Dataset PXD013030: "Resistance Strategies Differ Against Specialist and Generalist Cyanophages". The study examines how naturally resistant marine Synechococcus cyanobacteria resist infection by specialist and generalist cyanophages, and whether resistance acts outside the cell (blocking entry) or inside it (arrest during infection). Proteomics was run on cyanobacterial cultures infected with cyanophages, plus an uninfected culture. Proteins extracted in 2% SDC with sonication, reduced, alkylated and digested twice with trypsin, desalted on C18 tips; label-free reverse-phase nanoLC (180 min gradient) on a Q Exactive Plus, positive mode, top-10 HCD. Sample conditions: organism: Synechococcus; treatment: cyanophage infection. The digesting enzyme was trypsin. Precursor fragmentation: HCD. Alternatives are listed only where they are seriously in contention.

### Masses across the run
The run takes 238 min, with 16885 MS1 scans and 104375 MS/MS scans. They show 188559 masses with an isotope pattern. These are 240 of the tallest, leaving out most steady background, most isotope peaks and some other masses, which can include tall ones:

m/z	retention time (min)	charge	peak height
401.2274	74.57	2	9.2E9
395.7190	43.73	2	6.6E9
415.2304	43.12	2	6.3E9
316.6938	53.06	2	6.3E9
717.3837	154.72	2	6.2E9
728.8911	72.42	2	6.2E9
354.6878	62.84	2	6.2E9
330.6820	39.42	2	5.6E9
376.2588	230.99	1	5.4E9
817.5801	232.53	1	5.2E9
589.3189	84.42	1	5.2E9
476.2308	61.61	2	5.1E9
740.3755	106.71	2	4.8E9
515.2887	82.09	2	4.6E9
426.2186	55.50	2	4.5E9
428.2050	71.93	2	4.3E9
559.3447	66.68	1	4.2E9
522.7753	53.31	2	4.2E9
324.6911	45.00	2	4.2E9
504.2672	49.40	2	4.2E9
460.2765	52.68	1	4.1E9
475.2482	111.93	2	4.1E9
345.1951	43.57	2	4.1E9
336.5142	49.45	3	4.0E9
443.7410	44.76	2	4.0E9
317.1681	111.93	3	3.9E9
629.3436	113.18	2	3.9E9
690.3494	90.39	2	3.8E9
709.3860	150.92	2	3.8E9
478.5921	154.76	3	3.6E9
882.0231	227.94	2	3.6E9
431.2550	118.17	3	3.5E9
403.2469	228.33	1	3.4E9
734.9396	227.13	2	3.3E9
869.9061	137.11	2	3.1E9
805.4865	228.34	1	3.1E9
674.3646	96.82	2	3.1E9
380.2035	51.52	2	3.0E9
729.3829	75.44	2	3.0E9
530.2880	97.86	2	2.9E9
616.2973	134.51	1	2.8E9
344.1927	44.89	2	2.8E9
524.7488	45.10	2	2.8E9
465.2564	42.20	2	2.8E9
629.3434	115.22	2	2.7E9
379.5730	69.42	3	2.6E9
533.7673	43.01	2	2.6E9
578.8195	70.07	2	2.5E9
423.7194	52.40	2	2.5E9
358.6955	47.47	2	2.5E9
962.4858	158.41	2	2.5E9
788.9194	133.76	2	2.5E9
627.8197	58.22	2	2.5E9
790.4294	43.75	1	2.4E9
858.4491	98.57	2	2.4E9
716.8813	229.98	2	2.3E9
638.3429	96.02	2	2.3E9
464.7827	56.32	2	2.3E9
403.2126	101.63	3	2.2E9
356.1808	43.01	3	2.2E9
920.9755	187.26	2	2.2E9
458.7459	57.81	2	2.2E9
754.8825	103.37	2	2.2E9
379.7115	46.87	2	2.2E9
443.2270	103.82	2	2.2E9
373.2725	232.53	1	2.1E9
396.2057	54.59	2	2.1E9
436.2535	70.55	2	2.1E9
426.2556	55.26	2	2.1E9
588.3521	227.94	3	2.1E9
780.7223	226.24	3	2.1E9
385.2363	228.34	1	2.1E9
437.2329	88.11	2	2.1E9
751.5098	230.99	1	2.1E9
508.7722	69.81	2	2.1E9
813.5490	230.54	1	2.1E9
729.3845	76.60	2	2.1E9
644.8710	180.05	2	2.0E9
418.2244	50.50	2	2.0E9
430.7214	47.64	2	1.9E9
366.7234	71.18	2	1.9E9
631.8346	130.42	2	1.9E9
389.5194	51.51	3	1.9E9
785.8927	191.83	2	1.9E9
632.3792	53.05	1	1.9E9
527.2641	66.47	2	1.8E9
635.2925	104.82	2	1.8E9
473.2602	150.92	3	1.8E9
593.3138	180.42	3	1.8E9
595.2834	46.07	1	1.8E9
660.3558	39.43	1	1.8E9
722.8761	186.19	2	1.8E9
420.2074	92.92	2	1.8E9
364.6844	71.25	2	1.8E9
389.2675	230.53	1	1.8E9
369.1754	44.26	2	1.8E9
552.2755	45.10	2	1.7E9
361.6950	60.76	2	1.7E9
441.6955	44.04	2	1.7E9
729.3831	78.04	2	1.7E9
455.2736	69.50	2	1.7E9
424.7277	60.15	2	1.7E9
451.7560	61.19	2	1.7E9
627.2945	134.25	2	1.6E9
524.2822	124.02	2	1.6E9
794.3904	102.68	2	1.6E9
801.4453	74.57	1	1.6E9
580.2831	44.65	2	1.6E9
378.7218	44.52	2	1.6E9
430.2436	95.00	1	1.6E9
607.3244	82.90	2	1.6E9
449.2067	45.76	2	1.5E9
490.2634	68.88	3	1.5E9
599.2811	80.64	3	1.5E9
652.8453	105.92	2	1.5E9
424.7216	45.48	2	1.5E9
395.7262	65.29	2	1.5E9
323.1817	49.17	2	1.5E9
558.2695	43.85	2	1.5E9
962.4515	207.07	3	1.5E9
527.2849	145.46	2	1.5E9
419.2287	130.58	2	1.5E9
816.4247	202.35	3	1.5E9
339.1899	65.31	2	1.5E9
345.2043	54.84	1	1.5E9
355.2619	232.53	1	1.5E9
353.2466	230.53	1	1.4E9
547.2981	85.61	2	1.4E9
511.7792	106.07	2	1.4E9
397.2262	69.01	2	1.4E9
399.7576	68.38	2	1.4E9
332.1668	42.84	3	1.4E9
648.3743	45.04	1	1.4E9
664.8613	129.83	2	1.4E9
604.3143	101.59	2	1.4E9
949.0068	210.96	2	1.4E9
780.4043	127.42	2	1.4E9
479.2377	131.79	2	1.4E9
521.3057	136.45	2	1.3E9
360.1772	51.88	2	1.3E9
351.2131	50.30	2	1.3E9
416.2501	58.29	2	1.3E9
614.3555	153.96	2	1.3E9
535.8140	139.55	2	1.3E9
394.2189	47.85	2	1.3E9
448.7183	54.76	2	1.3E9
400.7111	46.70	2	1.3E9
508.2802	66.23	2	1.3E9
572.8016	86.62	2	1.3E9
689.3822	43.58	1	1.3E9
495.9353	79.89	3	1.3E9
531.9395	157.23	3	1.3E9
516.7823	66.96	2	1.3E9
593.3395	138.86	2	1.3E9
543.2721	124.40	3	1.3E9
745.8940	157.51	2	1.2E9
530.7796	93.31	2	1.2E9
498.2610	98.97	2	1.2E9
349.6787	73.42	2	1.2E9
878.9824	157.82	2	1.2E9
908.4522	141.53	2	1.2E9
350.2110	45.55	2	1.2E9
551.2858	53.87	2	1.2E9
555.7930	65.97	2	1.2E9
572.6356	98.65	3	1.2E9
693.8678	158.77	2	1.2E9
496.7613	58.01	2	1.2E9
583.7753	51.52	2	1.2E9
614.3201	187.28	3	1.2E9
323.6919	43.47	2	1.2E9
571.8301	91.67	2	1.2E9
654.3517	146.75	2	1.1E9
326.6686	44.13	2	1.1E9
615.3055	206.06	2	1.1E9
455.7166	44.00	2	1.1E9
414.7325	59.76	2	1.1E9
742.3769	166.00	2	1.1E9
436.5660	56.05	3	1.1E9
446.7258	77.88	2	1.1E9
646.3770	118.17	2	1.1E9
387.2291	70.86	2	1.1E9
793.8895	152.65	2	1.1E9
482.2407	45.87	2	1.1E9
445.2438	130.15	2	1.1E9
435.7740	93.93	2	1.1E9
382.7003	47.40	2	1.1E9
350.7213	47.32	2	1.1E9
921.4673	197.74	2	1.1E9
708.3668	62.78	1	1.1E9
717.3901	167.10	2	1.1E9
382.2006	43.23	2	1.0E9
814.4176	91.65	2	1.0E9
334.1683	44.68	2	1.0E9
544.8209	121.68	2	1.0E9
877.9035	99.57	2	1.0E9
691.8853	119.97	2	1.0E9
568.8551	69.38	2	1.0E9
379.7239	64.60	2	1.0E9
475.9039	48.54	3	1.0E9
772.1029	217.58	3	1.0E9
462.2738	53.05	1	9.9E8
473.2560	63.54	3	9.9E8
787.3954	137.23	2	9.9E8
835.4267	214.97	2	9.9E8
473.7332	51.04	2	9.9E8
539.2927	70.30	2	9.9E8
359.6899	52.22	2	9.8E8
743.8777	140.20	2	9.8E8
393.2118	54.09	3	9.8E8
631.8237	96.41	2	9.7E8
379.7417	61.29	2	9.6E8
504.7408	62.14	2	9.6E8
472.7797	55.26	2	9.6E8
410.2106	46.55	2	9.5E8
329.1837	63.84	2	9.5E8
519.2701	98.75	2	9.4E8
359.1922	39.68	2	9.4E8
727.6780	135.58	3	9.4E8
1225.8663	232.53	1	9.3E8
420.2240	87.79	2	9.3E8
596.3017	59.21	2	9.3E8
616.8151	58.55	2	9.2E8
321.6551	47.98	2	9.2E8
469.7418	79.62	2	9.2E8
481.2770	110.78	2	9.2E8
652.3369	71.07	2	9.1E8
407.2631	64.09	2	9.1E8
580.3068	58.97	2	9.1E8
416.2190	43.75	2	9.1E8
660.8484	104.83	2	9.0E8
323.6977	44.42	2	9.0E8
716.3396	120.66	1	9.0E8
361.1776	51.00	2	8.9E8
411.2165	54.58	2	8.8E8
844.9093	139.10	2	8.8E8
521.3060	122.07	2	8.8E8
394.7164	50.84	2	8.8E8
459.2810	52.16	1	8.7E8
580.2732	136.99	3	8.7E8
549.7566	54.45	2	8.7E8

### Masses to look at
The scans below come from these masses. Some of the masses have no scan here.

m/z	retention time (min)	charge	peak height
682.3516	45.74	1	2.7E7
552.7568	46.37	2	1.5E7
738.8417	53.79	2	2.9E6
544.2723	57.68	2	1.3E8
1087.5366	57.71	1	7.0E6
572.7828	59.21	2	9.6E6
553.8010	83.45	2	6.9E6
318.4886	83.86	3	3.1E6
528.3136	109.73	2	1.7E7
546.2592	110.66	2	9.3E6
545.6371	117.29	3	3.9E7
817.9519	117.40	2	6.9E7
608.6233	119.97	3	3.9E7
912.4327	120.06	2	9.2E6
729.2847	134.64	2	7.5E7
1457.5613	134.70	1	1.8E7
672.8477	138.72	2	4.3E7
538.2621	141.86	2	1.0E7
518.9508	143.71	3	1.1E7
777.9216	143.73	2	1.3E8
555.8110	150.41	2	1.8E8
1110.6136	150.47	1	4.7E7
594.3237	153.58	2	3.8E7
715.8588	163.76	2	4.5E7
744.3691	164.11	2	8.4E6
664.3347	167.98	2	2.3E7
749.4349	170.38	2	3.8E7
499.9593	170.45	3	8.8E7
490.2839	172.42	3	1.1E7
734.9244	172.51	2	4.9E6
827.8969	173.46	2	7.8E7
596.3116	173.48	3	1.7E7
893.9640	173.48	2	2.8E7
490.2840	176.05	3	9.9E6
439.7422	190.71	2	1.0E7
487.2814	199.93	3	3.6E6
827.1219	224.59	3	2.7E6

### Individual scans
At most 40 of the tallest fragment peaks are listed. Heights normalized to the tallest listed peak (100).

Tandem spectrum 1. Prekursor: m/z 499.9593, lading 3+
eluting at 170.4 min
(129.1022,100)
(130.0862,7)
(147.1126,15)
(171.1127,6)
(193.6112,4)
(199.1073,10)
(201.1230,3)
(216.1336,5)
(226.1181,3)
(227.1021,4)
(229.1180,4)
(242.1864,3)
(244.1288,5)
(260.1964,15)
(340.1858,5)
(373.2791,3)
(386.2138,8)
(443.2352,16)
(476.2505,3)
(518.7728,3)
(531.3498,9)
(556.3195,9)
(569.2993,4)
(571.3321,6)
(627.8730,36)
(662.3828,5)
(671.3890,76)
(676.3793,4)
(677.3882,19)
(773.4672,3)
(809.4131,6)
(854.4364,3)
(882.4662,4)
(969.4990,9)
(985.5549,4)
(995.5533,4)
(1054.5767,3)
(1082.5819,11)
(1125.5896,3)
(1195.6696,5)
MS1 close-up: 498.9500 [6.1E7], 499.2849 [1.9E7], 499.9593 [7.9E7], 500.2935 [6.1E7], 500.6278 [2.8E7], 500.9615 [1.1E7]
Best match: [Carbamidomethyl]-VSIRPDEISAILK (prob. 0.80)
Peaks accounted for: 147.1126 -> y1, 260.1964 -> y2, 373.2791 -> y3, 531.3498 -> y5, 985.5549 -> y9, 571.3321 -> y10++, 627.8730 -> y11++, 671.3890 -> y12++, 244.1288 -> b2, 854.4364 -> b7, 1125.5896 -> b10, 676.3793 -> b12++, 130.0862 -> y1-NH3, 242.1864 -> y2-H2O, 662.3828 -> y12-H2O++, 226.1181 -> b2-H2O, 518.7728 -> b9-H2O++, 129.1022 -> a1, 216.1336 -> a2, 201.1230 -> int. SI

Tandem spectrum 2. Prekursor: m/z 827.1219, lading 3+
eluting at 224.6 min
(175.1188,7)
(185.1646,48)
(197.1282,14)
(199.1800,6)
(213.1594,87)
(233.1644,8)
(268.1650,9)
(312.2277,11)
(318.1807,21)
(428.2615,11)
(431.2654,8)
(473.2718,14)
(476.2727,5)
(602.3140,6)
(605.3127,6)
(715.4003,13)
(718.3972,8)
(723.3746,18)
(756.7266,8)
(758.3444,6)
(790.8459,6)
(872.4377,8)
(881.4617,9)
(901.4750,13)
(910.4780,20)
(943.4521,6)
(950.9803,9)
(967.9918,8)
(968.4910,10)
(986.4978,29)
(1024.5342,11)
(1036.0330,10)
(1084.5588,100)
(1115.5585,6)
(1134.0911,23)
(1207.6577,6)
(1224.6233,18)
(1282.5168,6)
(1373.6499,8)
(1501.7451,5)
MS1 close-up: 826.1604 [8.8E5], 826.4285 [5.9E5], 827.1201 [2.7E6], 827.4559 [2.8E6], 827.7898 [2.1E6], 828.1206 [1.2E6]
Best match: LVVPVASAAGLKEEYAYLEESLK (prob. 0.90)
Peaks accounted for: 476.2727 -> y4, 605.3127 -> y5, 718.3972 -> y6, 881.4617 -> y7, 1115.5585 -> y9, 1373.6499 -> y11, 1501.7451 -> y12, 950.9803 -> y17++, 986.4978 -> y18++, 1036.0330 -> y19++, 1084.5588 -> y20++, 723.3746 -> y20+++, 1134.0911 -> y21++, 213.1594 -> b2, 312.2277 -> b3, 185.1646 -> a2, 197.1282 -> int. VP, 268.1650 -> int. PVA

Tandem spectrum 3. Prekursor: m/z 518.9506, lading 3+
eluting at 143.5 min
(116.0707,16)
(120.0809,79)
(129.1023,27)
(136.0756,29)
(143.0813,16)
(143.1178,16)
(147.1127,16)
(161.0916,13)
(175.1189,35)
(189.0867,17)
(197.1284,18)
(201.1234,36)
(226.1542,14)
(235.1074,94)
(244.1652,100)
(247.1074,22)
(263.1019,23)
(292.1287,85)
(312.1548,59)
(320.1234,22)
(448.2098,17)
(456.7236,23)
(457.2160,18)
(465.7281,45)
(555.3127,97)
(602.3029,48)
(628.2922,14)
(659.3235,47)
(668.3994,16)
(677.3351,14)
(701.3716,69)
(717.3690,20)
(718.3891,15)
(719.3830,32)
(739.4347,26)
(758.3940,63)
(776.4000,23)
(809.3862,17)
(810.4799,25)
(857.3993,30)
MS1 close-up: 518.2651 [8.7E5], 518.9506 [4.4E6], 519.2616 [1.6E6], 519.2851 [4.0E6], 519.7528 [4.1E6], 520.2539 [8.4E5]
Best match: STGADLTVAALPVDPK (prob. 0.90)
Peaks accounted for: 147.1127 -> y1, 244.1652 -> y2, 555.3127 -> y5, 668.3994 -> y6, 739.4347 -> y7, 189.0867 -> b2, 129.1023 -> y1-H2O, 226.1542 -> y2-H2O, 628.2922 -> b7-H2O, 161.0916 -> a2, 312.1548 -> int. PVD

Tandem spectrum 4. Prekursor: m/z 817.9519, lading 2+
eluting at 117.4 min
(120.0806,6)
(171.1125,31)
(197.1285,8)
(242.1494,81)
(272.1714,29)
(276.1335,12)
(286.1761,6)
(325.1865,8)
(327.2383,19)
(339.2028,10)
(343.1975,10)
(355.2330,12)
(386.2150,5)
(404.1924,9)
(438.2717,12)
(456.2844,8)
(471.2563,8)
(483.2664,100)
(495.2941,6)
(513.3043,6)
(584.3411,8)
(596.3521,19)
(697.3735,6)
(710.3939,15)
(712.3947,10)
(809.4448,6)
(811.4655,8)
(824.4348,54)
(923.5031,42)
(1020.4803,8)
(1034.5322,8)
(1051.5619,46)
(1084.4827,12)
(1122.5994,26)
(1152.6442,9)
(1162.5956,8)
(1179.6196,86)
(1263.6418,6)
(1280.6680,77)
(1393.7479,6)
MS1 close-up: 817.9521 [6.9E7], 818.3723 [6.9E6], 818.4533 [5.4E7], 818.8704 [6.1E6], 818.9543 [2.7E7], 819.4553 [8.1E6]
Best match: VAALTGAQVNNLPNPR (prob. 0.99)
Peaks accounted for: 272.1714 -> y2, 386.2150 -> y3, 483.2664 -> y4, 596.3521 -> y5, 710.3939 -> y6, 824.4348 -> y7, 923.5031 -> y8, 1051.5619 -> y9, 1122.5994 -> y10, 1179.6196 -> y11, 1280.6680 -> y12, 1393.7479 -> y13, 697.3735 -> y13++, 171.1125 -> b2, 242.1494 -> b3, 355.2330 -> b4, 456.2844 -> b5, 513.3043 -> b6, 584.3411 -> b7, 712.3947 -> b8, 811.4655 -> b9, 1152.6442 -> b12, 1034.5322 -> y9-NH3, 1162.5956 -> y11-NH3, 1263.6418 -> y12-NH3, 438.2717 -> b5-H2O, 495.2941 -> b6-H2O, 327.2383 -> a4, 809.4448 -> prec-NH3++, 286.1761 -> int. ALT, 325.1865 -> int. NLP, 343.1975 -> int. ALTG

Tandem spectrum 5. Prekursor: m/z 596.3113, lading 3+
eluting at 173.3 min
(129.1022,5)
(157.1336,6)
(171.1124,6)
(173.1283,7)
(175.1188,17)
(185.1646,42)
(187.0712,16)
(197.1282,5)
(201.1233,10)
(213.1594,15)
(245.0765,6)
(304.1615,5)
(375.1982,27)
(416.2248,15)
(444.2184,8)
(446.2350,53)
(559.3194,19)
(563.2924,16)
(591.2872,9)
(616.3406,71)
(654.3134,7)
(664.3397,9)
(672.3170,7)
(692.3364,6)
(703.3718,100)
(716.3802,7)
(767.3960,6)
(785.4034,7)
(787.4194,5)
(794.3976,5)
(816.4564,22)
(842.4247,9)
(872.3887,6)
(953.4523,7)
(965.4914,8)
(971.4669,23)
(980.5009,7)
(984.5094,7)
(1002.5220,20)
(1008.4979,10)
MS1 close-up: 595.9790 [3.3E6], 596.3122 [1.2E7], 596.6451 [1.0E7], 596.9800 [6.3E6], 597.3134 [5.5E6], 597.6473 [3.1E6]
Best match: VIGADESLGELSGLAAER (prob. 0.99)
Peaks accounted for: 175.1188 -> y1, 304.1615 -> y2, 375.1982 -> y3, 446.2350 -> y4, 559.3194 -> y5, 616.3406 -> y6, 703.3718 -> y7, 816.4564 -> y8, 1002.5220 -> y10, 213.1594 -> b2, 672.3170 -> b7, 785.4034 -> b8, 842.4247 -> b9, 971.4669 -> b10, 984.5094 -> y10-H2O, 654.3134 -> b7-H2O, 767.3960 -> b8-H2O, 953.4523 -> b10-H2O, 185.1646 -> a2, 171.1124 -> int. IG, 173.1283 -> int. SL-CO, 187.0712 -> int. AD, 201.1233 -> int. SL, 245.0765 -> int. DE

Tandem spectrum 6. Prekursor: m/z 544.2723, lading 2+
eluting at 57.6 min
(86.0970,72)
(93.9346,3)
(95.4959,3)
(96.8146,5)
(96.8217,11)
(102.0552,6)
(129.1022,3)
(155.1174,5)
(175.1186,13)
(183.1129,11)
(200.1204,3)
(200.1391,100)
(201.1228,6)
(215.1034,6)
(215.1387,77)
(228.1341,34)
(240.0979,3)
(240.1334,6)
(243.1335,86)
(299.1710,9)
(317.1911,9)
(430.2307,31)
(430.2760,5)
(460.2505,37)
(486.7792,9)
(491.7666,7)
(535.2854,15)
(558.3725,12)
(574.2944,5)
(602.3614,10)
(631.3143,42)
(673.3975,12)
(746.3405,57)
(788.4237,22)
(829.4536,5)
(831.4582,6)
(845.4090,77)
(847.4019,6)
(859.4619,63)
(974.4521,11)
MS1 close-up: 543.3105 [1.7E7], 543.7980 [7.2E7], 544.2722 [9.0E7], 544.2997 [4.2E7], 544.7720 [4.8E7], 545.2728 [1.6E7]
Best match: LEVDGNPSTR (prob. 0.99)
Peaks accounted for: 175.1186 -> y1, 460.2505 -> y4, 574.2944 -> y5, 631.3143 -> y6, 746.3405 -> y7, 845.4090 -> y8, 974.4521 -> y9, 243.1335 -> b2, 215.1387 -> a2, 215.1034 -> int. VD, 86.0970 -> L/I immonium, 102.0552 -> E immonium
Probably mixed in: NIADDKIAAR, charge 2, m/z 543.80; its peaks: 228.1341 -> b2, 299.1710 -> b3, 317.1911 -> y3, 430.2760 -> y4, 558.3725 -> y5, 673.3975 -> y6, 788.4237 -> y7, 859.4619 -> y8

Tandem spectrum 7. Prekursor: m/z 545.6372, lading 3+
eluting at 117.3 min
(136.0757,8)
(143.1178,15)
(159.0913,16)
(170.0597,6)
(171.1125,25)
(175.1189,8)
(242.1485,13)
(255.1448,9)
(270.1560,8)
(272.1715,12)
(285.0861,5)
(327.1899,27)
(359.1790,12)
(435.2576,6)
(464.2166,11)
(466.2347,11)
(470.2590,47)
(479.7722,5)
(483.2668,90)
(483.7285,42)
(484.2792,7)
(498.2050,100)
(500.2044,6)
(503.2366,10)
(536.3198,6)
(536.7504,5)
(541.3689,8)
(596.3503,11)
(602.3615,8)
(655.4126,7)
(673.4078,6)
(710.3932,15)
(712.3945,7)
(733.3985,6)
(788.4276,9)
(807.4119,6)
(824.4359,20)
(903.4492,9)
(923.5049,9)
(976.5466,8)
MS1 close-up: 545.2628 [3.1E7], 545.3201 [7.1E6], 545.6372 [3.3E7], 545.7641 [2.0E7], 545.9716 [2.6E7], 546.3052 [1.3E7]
Same neutral mass as scan 4, at another charge and at about the same time. Shared peaks include that scan's b3, b8, y2, y4, y5, y6, y7 and y8.
Best match: VAALTGAQVNNLPNPR (prob. 0.99)
Peaks accounted for: 175.1189 -> y1, 272.1715 -> y2, 483.2668 -> y4, 596.3503 -> y5, 710.3932 -> y6, 824.4359 -> y7, 923.5049 -> y8, 171.1125 -> b2, 242.1485 -> b3, 712.3945 -> b8, 255.1448 -> y2-NH3, 807.4119 -> y7-NH3, 143.1178 -> a2

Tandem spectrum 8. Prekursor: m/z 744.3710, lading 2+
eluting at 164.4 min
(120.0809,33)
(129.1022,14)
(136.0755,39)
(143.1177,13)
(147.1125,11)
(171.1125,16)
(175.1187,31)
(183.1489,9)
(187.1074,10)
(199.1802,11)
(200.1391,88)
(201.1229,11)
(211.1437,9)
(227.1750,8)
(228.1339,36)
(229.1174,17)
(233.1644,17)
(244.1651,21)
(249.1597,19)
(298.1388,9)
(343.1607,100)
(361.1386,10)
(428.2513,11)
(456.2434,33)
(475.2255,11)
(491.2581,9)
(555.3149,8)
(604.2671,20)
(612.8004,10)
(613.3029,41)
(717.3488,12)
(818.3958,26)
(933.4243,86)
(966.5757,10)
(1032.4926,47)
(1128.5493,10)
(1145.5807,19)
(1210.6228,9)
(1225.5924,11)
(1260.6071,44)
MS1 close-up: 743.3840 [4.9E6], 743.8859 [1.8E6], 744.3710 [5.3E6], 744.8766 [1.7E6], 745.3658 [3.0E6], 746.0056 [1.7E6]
Best match: [Carbamidomethyl]-GLDLVDTIEQGDR (prob. 0.65)
Peaks accounted for: 175.1187 -> y1, 475.2255 -> y4, 604.2671 -> y5, 717.3488 -> y6, 818.3958 -> y7, 933.4243 -> y8, 1032.4926 -> y9, 1145.5807 -> y10, 1260.6071 -> y11, 228.1339 -> b2, 343.1607 -> b3, 456.2434 -> b4, 555.3149 -> b5, 1128.5493 -> y10-NH3, 200.1391 -> a2, 428.2513 -> a4, 201.1229 -> int. LD-CO, 229.1174 -> int. LD

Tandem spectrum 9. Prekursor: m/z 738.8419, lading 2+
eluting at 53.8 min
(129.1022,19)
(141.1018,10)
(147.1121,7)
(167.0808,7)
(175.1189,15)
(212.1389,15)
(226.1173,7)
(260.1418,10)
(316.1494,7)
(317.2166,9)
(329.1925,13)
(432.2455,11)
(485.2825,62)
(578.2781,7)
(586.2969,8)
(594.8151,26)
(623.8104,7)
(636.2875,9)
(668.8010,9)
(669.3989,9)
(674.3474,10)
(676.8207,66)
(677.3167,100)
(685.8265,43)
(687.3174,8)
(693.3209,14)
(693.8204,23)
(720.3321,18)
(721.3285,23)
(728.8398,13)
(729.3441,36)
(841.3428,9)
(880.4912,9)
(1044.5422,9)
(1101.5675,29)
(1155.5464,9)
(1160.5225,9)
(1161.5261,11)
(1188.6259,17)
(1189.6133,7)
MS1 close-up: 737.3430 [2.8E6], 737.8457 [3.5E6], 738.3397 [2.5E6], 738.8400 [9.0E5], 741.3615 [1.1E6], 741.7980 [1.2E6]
Best match: APFSWAGFDWHR (prob. 0.35)
Peaks accounted for: 175.1189 -> y1, 1161.5261 -> y9, 141.1018 -> a2

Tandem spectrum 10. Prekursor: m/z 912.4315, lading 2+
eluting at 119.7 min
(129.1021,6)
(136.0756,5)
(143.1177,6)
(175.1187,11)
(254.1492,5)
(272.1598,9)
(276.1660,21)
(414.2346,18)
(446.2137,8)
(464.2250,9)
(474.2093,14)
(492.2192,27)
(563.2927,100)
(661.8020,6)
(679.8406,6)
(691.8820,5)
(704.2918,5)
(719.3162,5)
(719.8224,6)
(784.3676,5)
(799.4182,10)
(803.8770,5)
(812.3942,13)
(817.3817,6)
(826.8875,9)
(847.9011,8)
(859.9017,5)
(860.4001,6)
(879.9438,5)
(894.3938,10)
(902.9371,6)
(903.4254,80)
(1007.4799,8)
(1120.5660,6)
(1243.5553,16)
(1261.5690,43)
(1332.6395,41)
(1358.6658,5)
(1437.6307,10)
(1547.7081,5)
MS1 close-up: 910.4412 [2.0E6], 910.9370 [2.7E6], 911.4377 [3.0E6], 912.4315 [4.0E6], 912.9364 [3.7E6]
Best match: EAGPHPDILSEDPAGYR (prob. 0.99)
Peaks accounted for: 175.1187 -> y1, 563.2927 -> y5, 894.3938 -> y8, 1007.4799 -> y9, 1120.5660 -> y10, 1332.6395 -> y12, 812.3942 -> y15++, 847.9011 -> y16++, 492.2192 -> b5, 704.2918 -> b7, 817.3817 -> b8, 1261.5690 -> b12, 803.8770 -> y15-NH3++, 474.2093 -> b5-H2O, 1243.5553 -> b12-H2O, 464.2250 -> a5, 903.4254 -> prec-H2O++, 136.0756 -> Y immonium

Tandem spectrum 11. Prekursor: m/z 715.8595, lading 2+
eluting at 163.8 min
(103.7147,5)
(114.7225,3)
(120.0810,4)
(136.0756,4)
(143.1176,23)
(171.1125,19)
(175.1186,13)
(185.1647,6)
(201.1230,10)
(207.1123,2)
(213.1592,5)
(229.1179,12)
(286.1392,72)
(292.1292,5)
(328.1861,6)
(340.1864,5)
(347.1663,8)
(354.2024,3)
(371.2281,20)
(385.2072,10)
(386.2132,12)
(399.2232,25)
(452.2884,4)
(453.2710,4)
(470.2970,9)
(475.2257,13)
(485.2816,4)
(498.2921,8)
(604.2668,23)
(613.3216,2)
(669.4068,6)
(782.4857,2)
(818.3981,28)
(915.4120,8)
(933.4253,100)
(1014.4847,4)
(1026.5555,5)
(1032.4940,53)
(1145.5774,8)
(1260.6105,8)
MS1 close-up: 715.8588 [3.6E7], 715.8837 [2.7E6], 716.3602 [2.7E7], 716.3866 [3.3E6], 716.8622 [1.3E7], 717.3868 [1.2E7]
Best match: GLDLVDTIEQGDR (prob. 0.99)
Peaks accounted for: 175.1186 -> y1, 347.1663 -> y3, 475.2257 -> y4, 604.2668 -> y5, 818.3981 -> y7, 933.4253 -> y8, 1032.4940 -> y9, 1145.5774 -> y10, 1260.6105 -> y11, 171.1125 -> b2, 286.1392 -> b3, 399.2232 -> b4, 498.2921 -> b5, 613.3216 -> b6, 915.4120 -> y8-H2O, 1014.4847 -> y9-H2O, 143.1176 -> a2, 371.2281 -> a4, 470.2970 -> a5, 185.1647 -> int. LV-CO, 201.1230 -> int. LD-CO, 213.1592 -> int. LV, 229.1179 -> int. LD, 328.1861 -> int. DLV
Probably mixed in: AYGIDEIALVPGGR, charge 2, m/z 715.89; its peaks: 292.1292 -> b3, 386.2132 -> y4, 485.2816 -> y5, 669.4068 -> y7, 782.4857 -> y8, 1026.5555 -> y10

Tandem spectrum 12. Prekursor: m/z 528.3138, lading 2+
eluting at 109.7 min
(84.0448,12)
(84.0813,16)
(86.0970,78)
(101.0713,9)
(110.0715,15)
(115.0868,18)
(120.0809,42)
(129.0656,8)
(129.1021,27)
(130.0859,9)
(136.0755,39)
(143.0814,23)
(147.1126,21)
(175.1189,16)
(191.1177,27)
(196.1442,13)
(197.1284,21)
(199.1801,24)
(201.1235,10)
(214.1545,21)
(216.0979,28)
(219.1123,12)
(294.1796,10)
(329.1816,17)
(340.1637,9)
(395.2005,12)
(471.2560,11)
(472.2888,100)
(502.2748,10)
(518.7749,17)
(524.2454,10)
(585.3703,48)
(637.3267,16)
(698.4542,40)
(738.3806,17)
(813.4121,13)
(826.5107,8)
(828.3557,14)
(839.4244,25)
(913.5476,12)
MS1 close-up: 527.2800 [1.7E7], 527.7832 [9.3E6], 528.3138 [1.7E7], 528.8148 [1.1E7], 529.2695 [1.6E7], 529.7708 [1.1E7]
Best match: AASQLIPLSR (prob. 0.99)
Peaks accounted for: 175.1189 -> y1, 472.2888 -> y4, 585.3703 -> y5, 698.4542 -> y6, 826.5107 -> y7, 913.5476 -> y8, 143.0814 -> b2, 471.2560 -> b5, 340.1637 -> b4-H2O, 115.0868 -> a2, 201.1235 -> int. LS, 216.0979 -> int. SQ, 329.1816 -> int. SQL, 84.0448 -> Q-NH3 immonium, 86.0970 -> L/I immonium, 101.0713 -> Q immonium
Probably mixed in: AFTTLEGYR, charge 2, m/z 529.27; its peaks: 219.1123 -> b2, 395.2005 -> y3, 524.2454 -> y4, 637.3267 -> y5, 738.3806 -> y6, 839.4244 -> y7

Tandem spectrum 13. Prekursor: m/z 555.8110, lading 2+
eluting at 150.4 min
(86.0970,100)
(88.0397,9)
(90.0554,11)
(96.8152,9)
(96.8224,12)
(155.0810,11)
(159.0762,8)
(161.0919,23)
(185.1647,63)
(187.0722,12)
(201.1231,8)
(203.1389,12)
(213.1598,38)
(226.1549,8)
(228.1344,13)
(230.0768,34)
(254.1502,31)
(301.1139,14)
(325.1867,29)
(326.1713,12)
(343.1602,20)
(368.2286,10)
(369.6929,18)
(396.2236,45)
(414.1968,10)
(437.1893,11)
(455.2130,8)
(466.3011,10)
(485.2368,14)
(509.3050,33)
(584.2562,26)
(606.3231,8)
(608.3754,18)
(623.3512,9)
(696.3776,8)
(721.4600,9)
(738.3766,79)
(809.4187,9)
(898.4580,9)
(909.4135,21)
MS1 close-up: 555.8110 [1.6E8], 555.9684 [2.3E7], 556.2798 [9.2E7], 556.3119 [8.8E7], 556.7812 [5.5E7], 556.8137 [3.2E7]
Best match: VLPGVAALNDAA (prob. 0.99)
Peaks accounted for: 90.0554 -> y1, 161.0919 -> y2, 898.4580 -> y10, 213.1598 -> b2, 466.3011 -> b5, 608.3754 -> b7, 721.4600 -> b8, 485.2368 -> y5-H2O, 185.1647 -> a2, 228.1344 -> int. GVA, 254.1502 -> int. PGV, 301.1139 -> int. NDA, 325.1867 -> int. PGVA, 343.1602 -> int. LND, 396.2236 -> int. PGVAA, 414.1968 -> int. ALND, 509.3050 -> int. PGVAAL, 86.0970 -> L/I immonium, 88.0397 -> D immonium

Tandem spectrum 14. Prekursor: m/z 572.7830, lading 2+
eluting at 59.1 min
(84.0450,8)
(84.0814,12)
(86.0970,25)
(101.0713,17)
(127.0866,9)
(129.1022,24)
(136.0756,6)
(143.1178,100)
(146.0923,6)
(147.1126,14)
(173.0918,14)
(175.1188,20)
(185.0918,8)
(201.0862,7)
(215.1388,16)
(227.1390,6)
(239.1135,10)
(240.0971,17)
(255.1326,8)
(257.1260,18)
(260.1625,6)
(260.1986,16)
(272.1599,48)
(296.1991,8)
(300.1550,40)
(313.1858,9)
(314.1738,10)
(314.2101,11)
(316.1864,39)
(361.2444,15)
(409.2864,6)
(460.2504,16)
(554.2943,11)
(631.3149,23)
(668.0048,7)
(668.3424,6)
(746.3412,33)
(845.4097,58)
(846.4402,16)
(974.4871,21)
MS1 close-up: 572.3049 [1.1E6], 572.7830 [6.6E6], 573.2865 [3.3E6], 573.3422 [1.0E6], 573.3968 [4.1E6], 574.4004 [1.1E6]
Compared with scan 6, this peptide measures about 57.02 Da heavier. Recurring here: scan 6's y1, y4, y6, y7 and y8. Shifted by that mass: scan 6's b2 to 300.1550.
Best match: [Carbamidomethyl]-LEVDGNPSTR (prob. 0.50); alternatively LE[Carbamidomethyl]VDGNPSTR (prob. 0.20)
These differ only in where the modification sits.
Peaks accounted for (top candidate): 175.1188 -> y1, 460.2504 -> y4, 631.3149 -> y6, 746.3412 -> y7, 845.4097 -> y8, 300.1550 -> b2, 143.1178 -> a1, 272.1599 -> a2, 185.0918 -> int. PS, 84.0450 -> E-H2O immonium, 86.0970 -> L/I immonium

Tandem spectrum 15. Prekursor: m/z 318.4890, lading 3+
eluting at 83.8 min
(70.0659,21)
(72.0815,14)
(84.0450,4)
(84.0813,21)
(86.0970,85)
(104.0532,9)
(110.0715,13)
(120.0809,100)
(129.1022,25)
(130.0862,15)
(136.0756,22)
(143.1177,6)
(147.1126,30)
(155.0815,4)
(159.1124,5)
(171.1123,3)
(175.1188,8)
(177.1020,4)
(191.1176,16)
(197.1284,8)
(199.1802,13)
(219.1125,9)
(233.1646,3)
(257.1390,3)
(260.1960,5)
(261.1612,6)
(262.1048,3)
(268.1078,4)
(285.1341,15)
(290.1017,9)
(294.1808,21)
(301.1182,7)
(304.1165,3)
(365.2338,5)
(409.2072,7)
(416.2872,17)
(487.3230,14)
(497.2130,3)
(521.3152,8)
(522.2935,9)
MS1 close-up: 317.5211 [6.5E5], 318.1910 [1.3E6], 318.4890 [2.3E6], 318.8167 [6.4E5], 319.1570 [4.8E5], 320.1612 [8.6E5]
Best match: FHPDYFK (prob. 0.99)
Peaks accounted for: 147.1126 -> y1, 294.1808 -> y2, 285.1341 -> b2, 497.2130 -> b4, 129.1022 -> y1-H2O, 130.0862 -> y1-NH3, 257.1390 -> a2, 70.0659 -> P immonium, 84.0813 -> K-NH3 immonium, 110.0715 -> H immonium, 120.0809 -> F immonium, 136.0756 -> Y immonium

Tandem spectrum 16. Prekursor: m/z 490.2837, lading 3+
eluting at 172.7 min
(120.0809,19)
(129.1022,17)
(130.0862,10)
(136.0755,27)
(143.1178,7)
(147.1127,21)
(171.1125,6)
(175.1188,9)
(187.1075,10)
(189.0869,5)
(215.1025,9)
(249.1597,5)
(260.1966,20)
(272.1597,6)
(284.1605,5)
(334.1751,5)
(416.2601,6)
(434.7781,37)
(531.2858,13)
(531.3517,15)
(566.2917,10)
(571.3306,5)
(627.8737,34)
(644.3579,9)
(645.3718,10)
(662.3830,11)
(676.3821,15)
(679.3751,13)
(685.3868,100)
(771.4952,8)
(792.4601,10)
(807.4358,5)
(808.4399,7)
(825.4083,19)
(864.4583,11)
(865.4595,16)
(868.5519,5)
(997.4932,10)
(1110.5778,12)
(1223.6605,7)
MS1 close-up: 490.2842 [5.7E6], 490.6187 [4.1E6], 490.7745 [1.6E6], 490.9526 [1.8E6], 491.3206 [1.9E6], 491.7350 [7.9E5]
Best match: VS[Formyl]IRPDEISAILK (prob. 0.90)
Peaks accounted for: 147.1127 -> y1, 260.1966 -> y2, 531.3517 -> y5, 571.3306 -> y10++, 627.8737 -> y11++, 685.3868 -> y12++, 215.1025 -> b2, 825.4083 -> b7, 129.1022 -> y1-H2O, 130.0862 -> y1-NH3, 676.3821 -> y12-H2O++, 187.1075 -> a2, 272.1597 -> int. ISA

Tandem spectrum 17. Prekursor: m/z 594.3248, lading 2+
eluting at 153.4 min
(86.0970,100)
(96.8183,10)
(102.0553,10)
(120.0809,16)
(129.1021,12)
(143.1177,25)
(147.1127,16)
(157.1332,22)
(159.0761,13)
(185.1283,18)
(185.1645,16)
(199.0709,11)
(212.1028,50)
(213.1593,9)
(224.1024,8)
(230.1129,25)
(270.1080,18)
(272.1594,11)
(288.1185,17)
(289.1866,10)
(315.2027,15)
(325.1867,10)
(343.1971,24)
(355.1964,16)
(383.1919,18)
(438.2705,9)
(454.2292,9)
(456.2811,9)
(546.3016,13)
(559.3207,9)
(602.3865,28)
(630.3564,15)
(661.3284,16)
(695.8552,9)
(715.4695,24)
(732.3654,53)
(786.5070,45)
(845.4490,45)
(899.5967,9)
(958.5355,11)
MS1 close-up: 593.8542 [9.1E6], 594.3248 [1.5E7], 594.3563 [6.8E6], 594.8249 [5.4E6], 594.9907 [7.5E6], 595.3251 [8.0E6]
Best match: ASALLADWAAAK (prob. 0.99)
Peaks accounted for: 147.1127 -> y1, 289.1866 -> y3, 546.3016 -> y5, 661.3284 -> y6, 732.3654 -> y7, 845.4490 -> y8, 958.5355 -> y9, 159.0761 -> b2, 230.1129 -> b3, 343.1971 -> b4, 456.2811 -> b5, 129.1021 -> y1-H2O, 272.1594 -> y3-NH3, 212.1028 -> b3-H2O, 325.1867 -> b4-H2O, 438.2705 -> b5-H2O, 315.2027 -> a4, 157.1332 -> int. AL-CO, 185.1283 -> int. AL, 86.0970 -> L/I immonium

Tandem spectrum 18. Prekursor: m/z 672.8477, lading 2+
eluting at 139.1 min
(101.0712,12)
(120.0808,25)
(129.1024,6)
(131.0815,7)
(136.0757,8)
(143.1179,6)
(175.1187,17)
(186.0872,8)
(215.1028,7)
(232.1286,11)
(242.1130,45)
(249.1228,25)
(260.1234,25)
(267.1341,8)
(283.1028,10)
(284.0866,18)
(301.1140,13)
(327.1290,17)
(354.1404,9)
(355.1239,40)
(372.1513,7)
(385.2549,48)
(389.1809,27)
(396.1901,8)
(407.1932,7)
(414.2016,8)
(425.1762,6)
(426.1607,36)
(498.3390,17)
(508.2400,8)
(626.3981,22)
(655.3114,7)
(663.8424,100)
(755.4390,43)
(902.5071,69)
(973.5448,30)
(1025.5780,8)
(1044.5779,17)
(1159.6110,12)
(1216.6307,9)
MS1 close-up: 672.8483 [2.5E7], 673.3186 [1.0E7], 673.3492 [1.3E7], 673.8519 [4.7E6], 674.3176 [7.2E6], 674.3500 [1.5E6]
Best match: QGDAAFEQLPIR (prob. 0.99)
Peaks accounted for: 175.1187 -> y1, 385.2549 -> y3, 498.3390 -> y4, 626.3981 -> y5, 755.4390 -> y6, 902.5071 -> y7, 973.5448 -> y8, 1044.5779 -> y9, 1159.6110 -> y10, 1216.6307 -> y11, 186.0872 -> b2, 301.1140 -> b3, 372.1513 -> b4, 283.1028 -> b3-H2O, 284.0866 -> b3-NH3, 354.1404 -> b4-H2O, 355.1239 -> b4-NH3, 425.1762 -> b5-H2O, 426.1607 -> b5-NH3, 101.0712 -> a1, 663.8424 -> prec-H2O++, 120.0808 -> F immonium

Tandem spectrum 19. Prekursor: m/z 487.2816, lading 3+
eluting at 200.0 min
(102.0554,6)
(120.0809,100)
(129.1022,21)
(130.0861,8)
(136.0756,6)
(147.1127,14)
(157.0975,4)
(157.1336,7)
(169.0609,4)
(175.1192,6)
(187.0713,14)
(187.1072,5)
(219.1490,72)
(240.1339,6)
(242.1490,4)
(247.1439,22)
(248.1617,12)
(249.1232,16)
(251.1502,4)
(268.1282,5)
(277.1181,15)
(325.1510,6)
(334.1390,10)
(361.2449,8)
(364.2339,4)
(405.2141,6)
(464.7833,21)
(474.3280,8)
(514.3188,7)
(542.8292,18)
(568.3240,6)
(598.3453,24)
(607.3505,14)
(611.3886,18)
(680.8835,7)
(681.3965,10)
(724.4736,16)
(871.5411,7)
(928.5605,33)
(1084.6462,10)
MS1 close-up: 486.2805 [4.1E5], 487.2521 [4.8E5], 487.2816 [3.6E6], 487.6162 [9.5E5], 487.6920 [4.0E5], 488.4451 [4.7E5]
Best match: VFEGVGFIHLLTK (prob. 0.99)
Peaks accounted for: 147.1127 -> y1, 248.1617 -> y2, 361.2449 -> y3, 474.3280 -> y4, 611.3886 -> y5, 724.4736 -> y6, 871.5411 -> y7, 928.5605 -> y8, 464.7833 -> y8++, 514.3188 -> y9++, 1084.6462 -> y10, 542.8292 -> y10++, 607.3505 -> y11++, 680.8835 -> y12++, 247.1439 -> b2, 129.1022 -> y1-H2O, 130.0861 -> y1-NH3, 598.3453 -> y11-H2O++, 219.1490 -> a2, 157.0975 -> int. GV, 169.0609 -> int. EG-H2O, 187.0713 -> int. EG, 249.1232 -> int. FE-CO, 251.1502 -> int. IH, 277.1181 -> int. FE, 334.1390 -> int. FEG, 364.2339 -> int. IHL, 102.0554 -> E immonium, 120.0809 -> F immonium

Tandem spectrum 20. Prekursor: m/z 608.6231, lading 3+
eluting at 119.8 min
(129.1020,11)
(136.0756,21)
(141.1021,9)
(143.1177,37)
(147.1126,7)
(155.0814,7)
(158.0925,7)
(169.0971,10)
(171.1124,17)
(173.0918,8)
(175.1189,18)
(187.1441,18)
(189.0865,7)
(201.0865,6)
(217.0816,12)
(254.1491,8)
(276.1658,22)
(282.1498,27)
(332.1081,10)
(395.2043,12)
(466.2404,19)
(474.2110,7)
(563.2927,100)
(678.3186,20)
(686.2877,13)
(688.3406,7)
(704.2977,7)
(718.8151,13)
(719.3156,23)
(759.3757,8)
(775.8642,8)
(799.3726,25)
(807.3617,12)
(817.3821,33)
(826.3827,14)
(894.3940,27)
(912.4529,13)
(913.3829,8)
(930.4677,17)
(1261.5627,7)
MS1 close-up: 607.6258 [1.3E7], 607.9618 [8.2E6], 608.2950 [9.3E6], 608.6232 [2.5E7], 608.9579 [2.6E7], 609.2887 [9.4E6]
The same neutral mass as scan 10, in a different charge state and at about the same time. Recurring here: scan 10's b7, b8, b12, y1, y5 and y8.
Best match: EAGPHPDILSEDPAGYR (prob. 0.99)
Peaks accounted for: 175.1189 -> y1, 395.2043 -> y3, 466.2404 -> y4, 563.2927 -> y5, 282.1498 -> y5++, 678.3186 -> y6, 807.3617 -> y7, 894.3940 -> y8, 201.0865 -> b2, 704.2977 -> b7, 817.3821 -> b8, 930.4677 -> b9, 1261.5627 -> b12, 158.0925 -> y1-NH3, 474.2110 -> b5-H2O, 686.2877 -> b7-H2O, 799.3726 -> b8-H2O, 912.4529 -> b9-H2O, 173.0918 -> a2, 141.1021 -> int. PA-CO, 155.0814 -> int. GP, 169.0971 -> int. PA, 189.0865 -> int. SE-CO, 217.0816 -> int. SE, 332.1081 -> int. SED, 136.0756 -> Y immonium

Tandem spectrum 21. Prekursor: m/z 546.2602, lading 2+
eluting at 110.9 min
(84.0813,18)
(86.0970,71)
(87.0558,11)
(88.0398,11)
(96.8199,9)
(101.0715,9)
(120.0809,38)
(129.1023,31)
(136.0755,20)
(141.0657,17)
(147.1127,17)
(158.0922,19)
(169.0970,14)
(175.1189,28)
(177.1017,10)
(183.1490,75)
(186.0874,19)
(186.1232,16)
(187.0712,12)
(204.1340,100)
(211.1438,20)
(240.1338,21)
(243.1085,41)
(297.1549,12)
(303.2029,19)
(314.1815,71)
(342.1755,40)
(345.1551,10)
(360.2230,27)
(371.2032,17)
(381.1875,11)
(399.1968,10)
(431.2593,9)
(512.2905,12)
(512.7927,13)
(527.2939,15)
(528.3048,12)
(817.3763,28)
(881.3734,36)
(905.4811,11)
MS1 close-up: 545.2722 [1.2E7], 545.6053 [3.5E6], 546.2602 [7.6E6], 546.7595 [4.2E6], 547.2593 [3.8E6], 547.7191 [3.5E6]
Best match: no confident match

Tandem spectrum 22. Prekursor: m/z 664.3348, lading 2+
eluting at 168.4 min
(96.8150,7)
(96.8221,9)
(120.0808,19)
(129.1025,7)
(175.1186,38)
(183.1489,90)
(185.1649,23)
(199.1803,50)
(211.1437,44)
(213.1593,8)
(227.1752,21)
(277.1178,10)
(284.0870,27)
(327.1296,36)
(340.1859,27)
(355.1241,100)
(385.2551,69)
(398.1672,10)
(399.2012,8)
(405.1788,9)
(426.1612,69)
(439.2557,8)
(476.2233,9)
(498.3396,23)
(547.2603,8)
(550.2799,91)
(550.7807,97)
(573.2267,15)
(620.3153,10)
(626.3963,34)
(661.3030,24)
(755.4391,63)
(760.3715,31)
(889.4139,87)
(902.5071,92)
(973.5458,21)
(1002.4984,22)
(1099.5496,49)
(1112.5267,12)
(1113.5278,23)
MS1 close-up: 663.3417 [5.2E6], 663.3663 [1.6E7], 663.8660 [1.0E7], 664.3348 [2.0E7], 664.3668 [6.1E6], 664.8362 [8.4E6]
Against scan 18, this peptide measures about 17.03 Da lighter. The peaks in common include that scan's y1, y3, y4, y5, y6, y7 and y8. Shifted by that mass: that scan's b3 to 284.0870, b4 to 355.1241.
Best match: [Gln->pyro-Glu]-QGDAAFEQLPIR (prob. 0.99)
Peaks accounted for: 175.1186 -> y1, 385.2551 -> y3, 498.3396 -> y4, 626.3963 -> y5, 755.4391 -> y6, 902.5071 -> y7, 973.5458 -> y8, 284.0870 -> b3, 355.1241 -> b4, 426.1612 -> b5, 573.2267 -> b6, 327.1296 -> a4, 398.1672 -> a5, 183.1489 -> int. LP-CO, 211.1437 -> int. LP, 277.1178 -> int. FE, 405.1788 -> int. FEQ, 120.0808 -> F immonium
Probably mixed in: ILPIEVNAWDR, charge 2, m/z 663.36; its peaks: 227.1752 -> b2, 476.2233 -> y3, 547.2603 -> y4, 661.3030 -> y5, 760.3715 -> y6, 889.4139 -> y7, 1002.4984 -> y8, 1099.5496 -> y9

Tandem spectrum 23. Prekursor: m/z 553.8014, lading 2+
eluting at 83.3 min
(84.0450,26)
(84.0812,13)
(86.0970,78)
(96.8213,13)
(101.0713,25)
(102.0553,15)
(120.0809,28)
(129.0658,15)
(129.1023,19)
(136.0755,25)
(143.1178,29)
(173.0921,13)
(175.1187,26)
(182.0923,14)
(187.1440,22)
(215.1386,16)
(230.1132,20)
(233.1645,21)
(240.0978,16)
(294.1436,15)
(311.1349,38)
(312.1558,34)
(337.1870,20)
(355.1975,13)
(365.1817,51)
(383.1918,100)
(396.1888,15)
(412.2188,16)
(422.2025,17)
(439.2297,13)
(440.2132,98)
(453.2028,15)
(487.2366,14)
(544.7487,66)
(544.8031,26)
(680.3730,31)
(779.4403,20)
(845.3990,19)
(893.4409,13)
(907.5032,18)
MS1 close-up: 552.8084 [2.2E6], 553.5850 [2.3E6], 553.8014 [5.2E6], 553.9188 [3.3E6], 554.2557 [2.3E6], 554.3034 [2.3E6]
Best match: QAQVQLTYR (prob. 0.99)
Peaks accounted for: 175.1187 -> y1, 439.2297 -> y3, 680.3730 -> y5, 779.4403 -> y6, 907.5032 -> y7, 422.2025 -> y3-NH3, 182.0923 -> b2-H2O, 311.1349 -> b3-NH3, 101.0713 -> a1, 84.0450 -> Q-NH3 immonium, 86.0970 -> L/I immonium, 136.0755 -> Y immonium

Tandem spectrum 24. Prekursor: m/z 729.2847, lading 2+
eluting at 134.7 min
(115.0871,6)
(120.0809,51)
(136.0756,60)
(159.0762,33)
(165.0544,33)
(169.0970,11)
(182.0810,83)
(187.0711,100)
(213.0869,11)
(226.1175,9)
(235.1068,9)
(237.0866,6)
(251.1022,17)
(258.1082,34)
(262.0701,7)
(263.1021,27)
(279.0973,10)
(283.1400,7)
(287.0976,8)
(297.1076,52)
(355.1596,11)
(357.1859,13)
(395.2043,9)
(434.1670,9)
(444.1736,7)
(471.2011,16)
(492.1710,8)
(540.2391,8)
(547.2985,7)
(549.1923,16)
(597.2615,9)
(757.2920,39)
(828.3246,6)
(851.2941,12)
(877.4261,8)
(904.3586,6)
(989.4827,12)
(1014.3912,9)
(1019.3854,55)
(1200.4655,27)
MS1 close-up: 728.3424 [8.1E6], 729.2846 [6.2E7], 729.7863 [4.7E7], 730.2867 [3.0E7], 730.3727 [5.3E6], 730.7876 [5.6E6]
Best match: DAAPAGGGMGGGDFDY (prob. 0.99)
Peaks accounted for: 182.0810 -> y1, 297.1076 -> y2, 444.1736 -> y3, 1200.4655 -> y13, 187.0711 -> b2, 258.1082 -> b3, 355.1596 -> b4, 540.2391 -> b7, 597.2615 -> b8, 1014.3912 -> b13, 279.0973 -> y2-H2O, 159.0762 -> a2, 169.0970 -> int. AP, 226.1175 -> int. PAG, 235.1068 -> int. DF-CO, 263.1021 -> int. DF, 283.1400 -> int. PAGG, 287.0976 -> int. GGGD, 471.2011 -> int. PAGGGM, 120.0809 -> F immonium, 136.0756 -> Y immonium

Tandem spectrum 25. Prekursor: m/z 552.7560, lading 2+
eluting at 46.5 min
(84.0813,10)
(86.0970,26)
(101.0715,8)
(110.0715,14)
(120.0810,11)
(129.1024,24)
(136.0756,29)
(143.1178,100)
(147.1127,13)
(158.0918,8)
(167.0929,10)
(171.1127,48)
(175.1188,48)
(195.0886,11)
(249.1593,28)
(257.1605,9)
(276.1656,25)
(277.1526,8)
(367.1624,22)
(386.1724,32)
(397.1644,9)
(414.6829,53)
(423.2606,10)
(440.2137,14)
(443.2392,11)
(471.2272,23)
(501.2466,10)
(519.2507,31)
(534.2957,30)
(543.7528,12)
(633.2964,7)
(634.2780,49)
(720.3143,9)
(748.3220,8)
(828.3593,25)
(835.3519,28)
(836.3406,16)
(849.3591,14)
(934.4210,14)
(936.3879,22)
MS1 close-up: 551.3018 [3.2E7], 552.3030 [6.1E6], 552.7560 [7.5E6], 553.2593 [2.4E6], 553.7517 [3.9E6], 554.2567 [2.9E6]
Best match: YLGHN[Deamidated]GGETR (prob. 0.95)
Peaks accounted for: 175.1188 -> y1, 276.1656 -> y2, 519.2507 -> y5, 634.2780 -> y6, 386.1724 -> y7++, 828.3593 -> y8, 414.6829 -> y8++, 277.1526 -> b2, 158.0918 -> y1-NH3, 249.1593 -> a2, 543.7528 -> prec-H2O++, 143.1178 -> int. LG-CO, 167.0929 -> int. GH-CO, 171.1127 -> int. LG, 195.0886 -> int. GH, 86.0970 -> L/I immonium, 110.0715 -> H immonium, 136.0756 -> Y immonium

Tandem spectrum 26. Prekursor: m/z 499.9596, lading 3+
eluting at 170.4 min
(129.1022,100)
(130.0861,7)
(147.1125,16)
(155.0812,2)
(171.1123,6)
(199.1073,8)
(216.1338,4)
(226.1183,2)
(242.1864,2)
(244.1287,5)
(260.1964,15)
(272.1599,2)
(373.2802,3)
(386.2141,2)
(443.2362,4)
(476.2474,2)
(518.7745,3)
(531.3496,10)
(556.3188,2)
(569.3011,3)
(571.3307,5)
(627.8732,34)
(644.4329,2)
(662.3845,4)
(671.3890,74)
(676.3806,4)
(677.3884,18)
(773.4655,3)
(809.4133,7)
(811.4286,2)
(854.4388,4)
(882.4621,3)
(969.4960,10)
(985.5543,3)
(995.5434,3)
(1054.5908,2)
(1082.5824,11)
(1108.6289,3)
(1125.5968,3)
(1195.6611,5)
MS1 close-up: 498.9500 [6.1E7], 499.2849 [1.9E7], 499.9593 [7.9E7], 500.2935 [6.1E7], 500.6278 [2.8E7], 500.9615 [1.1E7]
Relative to scan 16, this peptide measures about 29.03 Da heavier. Shared peaks include scan 16's y1, y2, y5, y10++ and y11++. Shifted by that mass: that scan's b2 to 244.1287, b7 to 854.4388.
Best match: [Carbamidomethyl]-VSIRPDEISAILK (prob. 0.85)
Peaks accounted for: 147.1125 -> y1, 260.1964 -> y2, 373.2802 -> y3, 531.3496 -> y5, 644.4329 -> y6, 985.5543 -> y9, 571.3307 -> y10++, 627.8732 -> y11++, 671.3890 -> y12++, 244.1287 -> b2, 854.4388 -> b7, 1125.5968 -> b10, 676.3806 -> b12++, 130.0861 -> y1-NH3, 242.1864 -> y2-H2O, 662.3845 -> y12-H2O++, 226.1183 -> b2-H2O, 518.7745 -> b9-H2O++, 129.1022 -> a1, 216.1338 -> a2, 272.1599 -> int. ISA

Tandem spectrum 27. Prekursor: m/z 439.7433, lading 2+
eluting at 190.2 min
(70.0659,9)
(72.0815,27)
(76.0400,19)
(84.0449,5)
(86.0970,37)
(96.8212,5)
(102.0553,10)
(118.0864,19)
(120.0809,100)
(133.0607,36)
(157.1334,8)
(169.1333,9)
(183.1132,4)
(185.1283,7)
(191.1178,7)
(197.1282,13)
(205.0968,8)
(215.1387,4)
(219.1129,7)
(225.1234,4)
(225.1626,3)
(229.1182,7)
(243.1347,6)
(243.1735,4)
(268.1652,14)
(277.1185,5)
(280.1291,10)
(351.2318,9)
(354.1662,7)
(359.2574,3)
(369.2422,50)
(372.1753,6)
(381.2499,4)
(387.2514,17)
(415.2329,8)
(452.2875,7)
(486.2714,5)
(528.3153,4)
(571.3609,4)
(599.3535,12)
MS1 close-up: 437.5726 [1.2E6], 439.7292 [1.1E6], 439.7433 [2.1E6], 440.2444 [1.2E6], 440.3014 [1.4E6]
Best match: LAFPVAFGG (prob. 0.99)
Peaks accounted for: 76.0400 -> y1, 133.0607 -> y2, 280.1291 -> y3, 185.1283 -> b2, 528.3153 -> b5, 599.3535 -> b6, 157.1334 -> a2, 571.3609 -> a6, 169.1333 -> int. PV-CO, 191.1178 -> int. AF-CO, 197.1282 -> int. PV, 205.0968 -> int. FG, 219.1129 -> int. AF, 268.1652 -> int. PVA, 415.2329 -> int. AFPV, 70.0659 -> P immonium, 72.0815 -> V immonium, 86.0970 -> L/I immonium, 120.0809 -> F immonium

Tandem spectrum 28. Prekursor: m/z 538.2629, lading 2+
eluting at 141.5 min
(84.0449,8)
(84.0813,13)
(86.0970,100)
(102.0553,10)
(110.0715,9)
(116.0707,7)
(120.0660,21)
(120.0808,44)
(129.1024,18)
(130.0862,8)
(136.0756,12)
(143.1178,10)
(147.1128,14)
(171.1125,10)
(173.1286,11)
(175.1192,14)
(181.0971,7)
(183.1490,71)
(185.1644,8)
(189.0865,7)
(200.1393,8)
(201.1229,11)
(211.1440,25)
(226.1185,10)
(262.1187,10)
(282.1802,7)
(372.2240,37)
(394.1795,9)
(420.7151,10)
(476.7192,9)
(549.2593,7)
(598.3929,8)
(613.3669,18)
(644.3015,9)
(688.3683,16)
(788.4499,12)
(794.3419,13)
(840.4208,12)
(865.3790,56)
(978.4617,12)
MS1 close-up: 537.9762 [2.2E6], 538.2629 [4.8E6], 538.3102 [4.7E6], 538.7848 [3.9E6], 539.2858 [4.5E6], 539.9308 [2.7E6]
Best match: PIANMMGWR (prob. 0.99)
Peaks accounted for: 175.1192 -> y1, 549.2593 -> y4, 794.3419 -> y6, 865.3790 -> y7, 978.4617 -> y8, 211.1440 -> b2, 282.1802 -> b3, 183.1490 -> a2, 86.0970 -> L/I immonium

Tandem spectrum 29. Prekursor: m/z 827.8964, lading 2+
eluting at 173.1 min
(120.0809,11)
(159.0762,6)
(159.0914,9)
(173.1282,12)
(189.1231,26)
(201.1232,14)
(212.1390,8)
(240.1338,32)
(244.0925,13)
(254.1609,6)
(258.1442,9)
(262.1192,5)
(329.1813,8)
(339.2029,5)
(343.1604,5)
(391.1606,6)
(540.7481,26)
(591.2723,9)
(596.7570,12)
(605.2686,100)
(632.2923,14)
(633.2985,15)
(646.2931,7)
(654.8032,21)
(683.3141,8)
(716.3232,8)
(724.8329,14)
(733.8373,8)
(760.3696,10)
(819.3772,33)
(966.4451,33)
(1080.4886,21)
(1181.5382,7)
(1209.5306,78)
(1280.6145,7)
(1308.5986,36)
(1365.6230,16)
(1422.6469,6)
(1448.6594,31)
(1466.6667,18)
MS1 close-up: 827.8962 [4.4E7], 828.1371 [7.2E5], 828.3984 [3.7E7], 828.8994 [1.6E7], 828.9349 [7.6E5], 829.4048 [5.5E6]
Best match: RPESYWFNEVGTVA (prob. 0.99)
Peaks accounted for: 189.1231 -> y2, 254.1609 -> b2, 633.2985 -> b5, 819.3772 -> b6, 966.4451 -> b7, 1080.4886 -> b8, 540.7481 -> b8++, 1209.5306 -> b9, 605.2686 -> b9++, 1308.5986 -> b10, 654.8032 -> b10++, 1365.6230 -> b11, 683.3141 -> b11++, 1466.6667 -> b12, 733.8373 -> b12++, 329.1813 -> y4-H2O, 596.7570 -> b9-NH3++, 646.2931 -> b10-NH3++, 1448.6594 -> b12-H2O, 724.8329 -> b12-H2O++, 1181.5382 -> a9, 159.0762 -> int. GT, 173.1282 -> int. TV-CO, 201.1232 -> int. TV, 240.1338 -> int. VGT-H2O, 244.0925 -> int. NE, 258.1442 -> int. VGT, 262.1192 -> int. FN, 343.1604 -> int. NEV, 391.1606 -> int. FNE, 120.0809 -> F immonium, 159.0914 -> W immonium

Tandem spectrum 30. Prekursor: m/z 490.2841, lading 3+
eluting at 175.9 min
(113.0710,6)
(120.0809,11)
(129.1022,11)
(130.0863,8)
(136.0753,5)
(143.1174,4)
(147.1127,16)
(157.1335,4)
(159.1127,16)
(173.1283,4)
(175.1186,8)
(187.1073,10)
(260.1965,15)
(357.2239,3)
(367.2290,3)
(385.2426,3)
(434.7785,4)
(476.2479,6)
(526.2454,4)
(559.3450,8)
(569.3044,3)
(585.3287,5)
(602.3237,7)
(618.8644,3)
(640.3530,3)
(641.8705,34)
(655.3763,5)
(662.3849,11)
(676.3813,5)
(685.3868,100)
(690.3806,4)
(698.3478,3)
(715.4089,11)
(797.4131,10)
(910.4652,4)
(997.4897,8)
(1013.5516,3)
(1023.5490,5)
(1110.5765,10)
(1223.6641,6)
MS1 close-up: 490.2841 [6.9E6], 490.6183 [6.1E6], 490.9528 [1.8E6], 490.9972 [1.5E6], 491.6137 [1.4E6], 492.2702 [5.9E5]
Same precursor as scan 16, but 3 min later. A modification may sit on another residue here, which would move the fragments between the two sites. Recurring here: that scan's y1, y2 and y12++.
Best match: VSIRPDEIS[Formyl]AILK (prob. 0.85)
Peaks accounted for: 147.1127 -> y1, 260.1965 -> y2, 559.3450 -> y5, 1013.5516 -> y9, 585.3287 -> y10++, 641.8705 -> y11++, 685.3868 -> y12++, 187.1073 -> b2, 797.4131 -> b7, 129.1022 -> y1-H2O, 130.0863 -> y1-NH3, 676.3813 -> y12-H2O++, 159.1127 -> a2, 357.2239 -> int. SIR

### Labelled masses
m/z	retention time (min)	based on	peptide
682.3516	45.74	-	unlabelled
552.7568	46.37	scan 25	YLGHN[Deamidated]GGETR
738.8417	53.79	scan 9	APFSWAGFDWHR (only a guess)
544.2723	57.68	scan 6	LEVDGNPSTR
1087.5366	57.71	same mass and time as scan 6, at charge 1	LEVDGNPSTR
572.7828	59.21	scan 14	[Carbamidomethyl]-LEVDGNPSTR (uncertain)
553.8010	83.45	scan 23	QAQVQLTYR
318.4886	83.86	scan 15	FHPDYFK
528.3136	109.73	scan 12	AASQLIPLSR
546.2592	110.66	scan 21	unlabelled
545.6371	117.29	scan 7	VAALTGAQVNNLPNPR
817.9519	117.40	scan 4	VAALTGAQVNNLPNPR
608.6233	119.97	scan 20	EAGPHPDILSEDPAGYR
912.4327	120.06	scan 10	EAGPHPDILSEDPAGYR
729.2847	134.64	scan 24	DAAPAGGGMGGGDFDY
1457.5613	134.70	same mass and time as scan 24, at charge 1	DAAPAGGGMGGGDFDY
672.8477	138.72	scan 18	QGDAAFEQLPIR
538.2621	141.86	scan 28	PIANMMGWR
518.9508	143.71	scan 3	STGADLTVAALPVDPK
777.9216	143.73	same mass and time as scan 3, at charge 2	STGADLTVAALPVDPK
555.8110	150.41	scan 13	VLPGVAALNDAA
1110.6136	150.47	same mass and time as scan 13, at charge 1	VLPGVAALNDAA
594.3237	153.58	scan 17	ASALLADWAAAK
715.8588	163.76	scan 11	GLDLVDTIEQGDR
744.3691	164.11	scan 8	[Carbamidomethyl]-GLDLVDTIEQGDR (uncertain)
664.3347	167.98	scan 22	[Gln->pyro-Glu]-QGDAAFEQLPIR
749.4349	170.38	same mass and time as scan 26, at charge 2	[Carbamidomethyl]-VSIRPDEISAILK
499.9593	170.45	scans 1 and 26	[Carbamidomethyl]-VSIRPDEISAILK
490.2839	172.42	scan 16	VS[Formyl]IRPDEISAILK
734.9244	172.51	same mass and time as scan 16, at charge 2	VS[Formyl]IRPDEISAILK
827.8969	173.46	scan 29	RPESYWFNEVGTVA
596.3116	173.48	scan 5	VIGADESLGELSGLAAER
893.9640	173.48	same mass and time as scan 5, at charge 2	VIGADESLGELSGLAAER
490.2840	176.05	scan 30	VSIRPDEIS[Formyl]AILK
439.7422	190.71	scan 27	LAFPVAFGG
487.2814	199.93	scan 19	VFEGVGFIHLLTK
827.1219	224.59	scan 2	LVVPVASAAGLKEEYAYLEESLK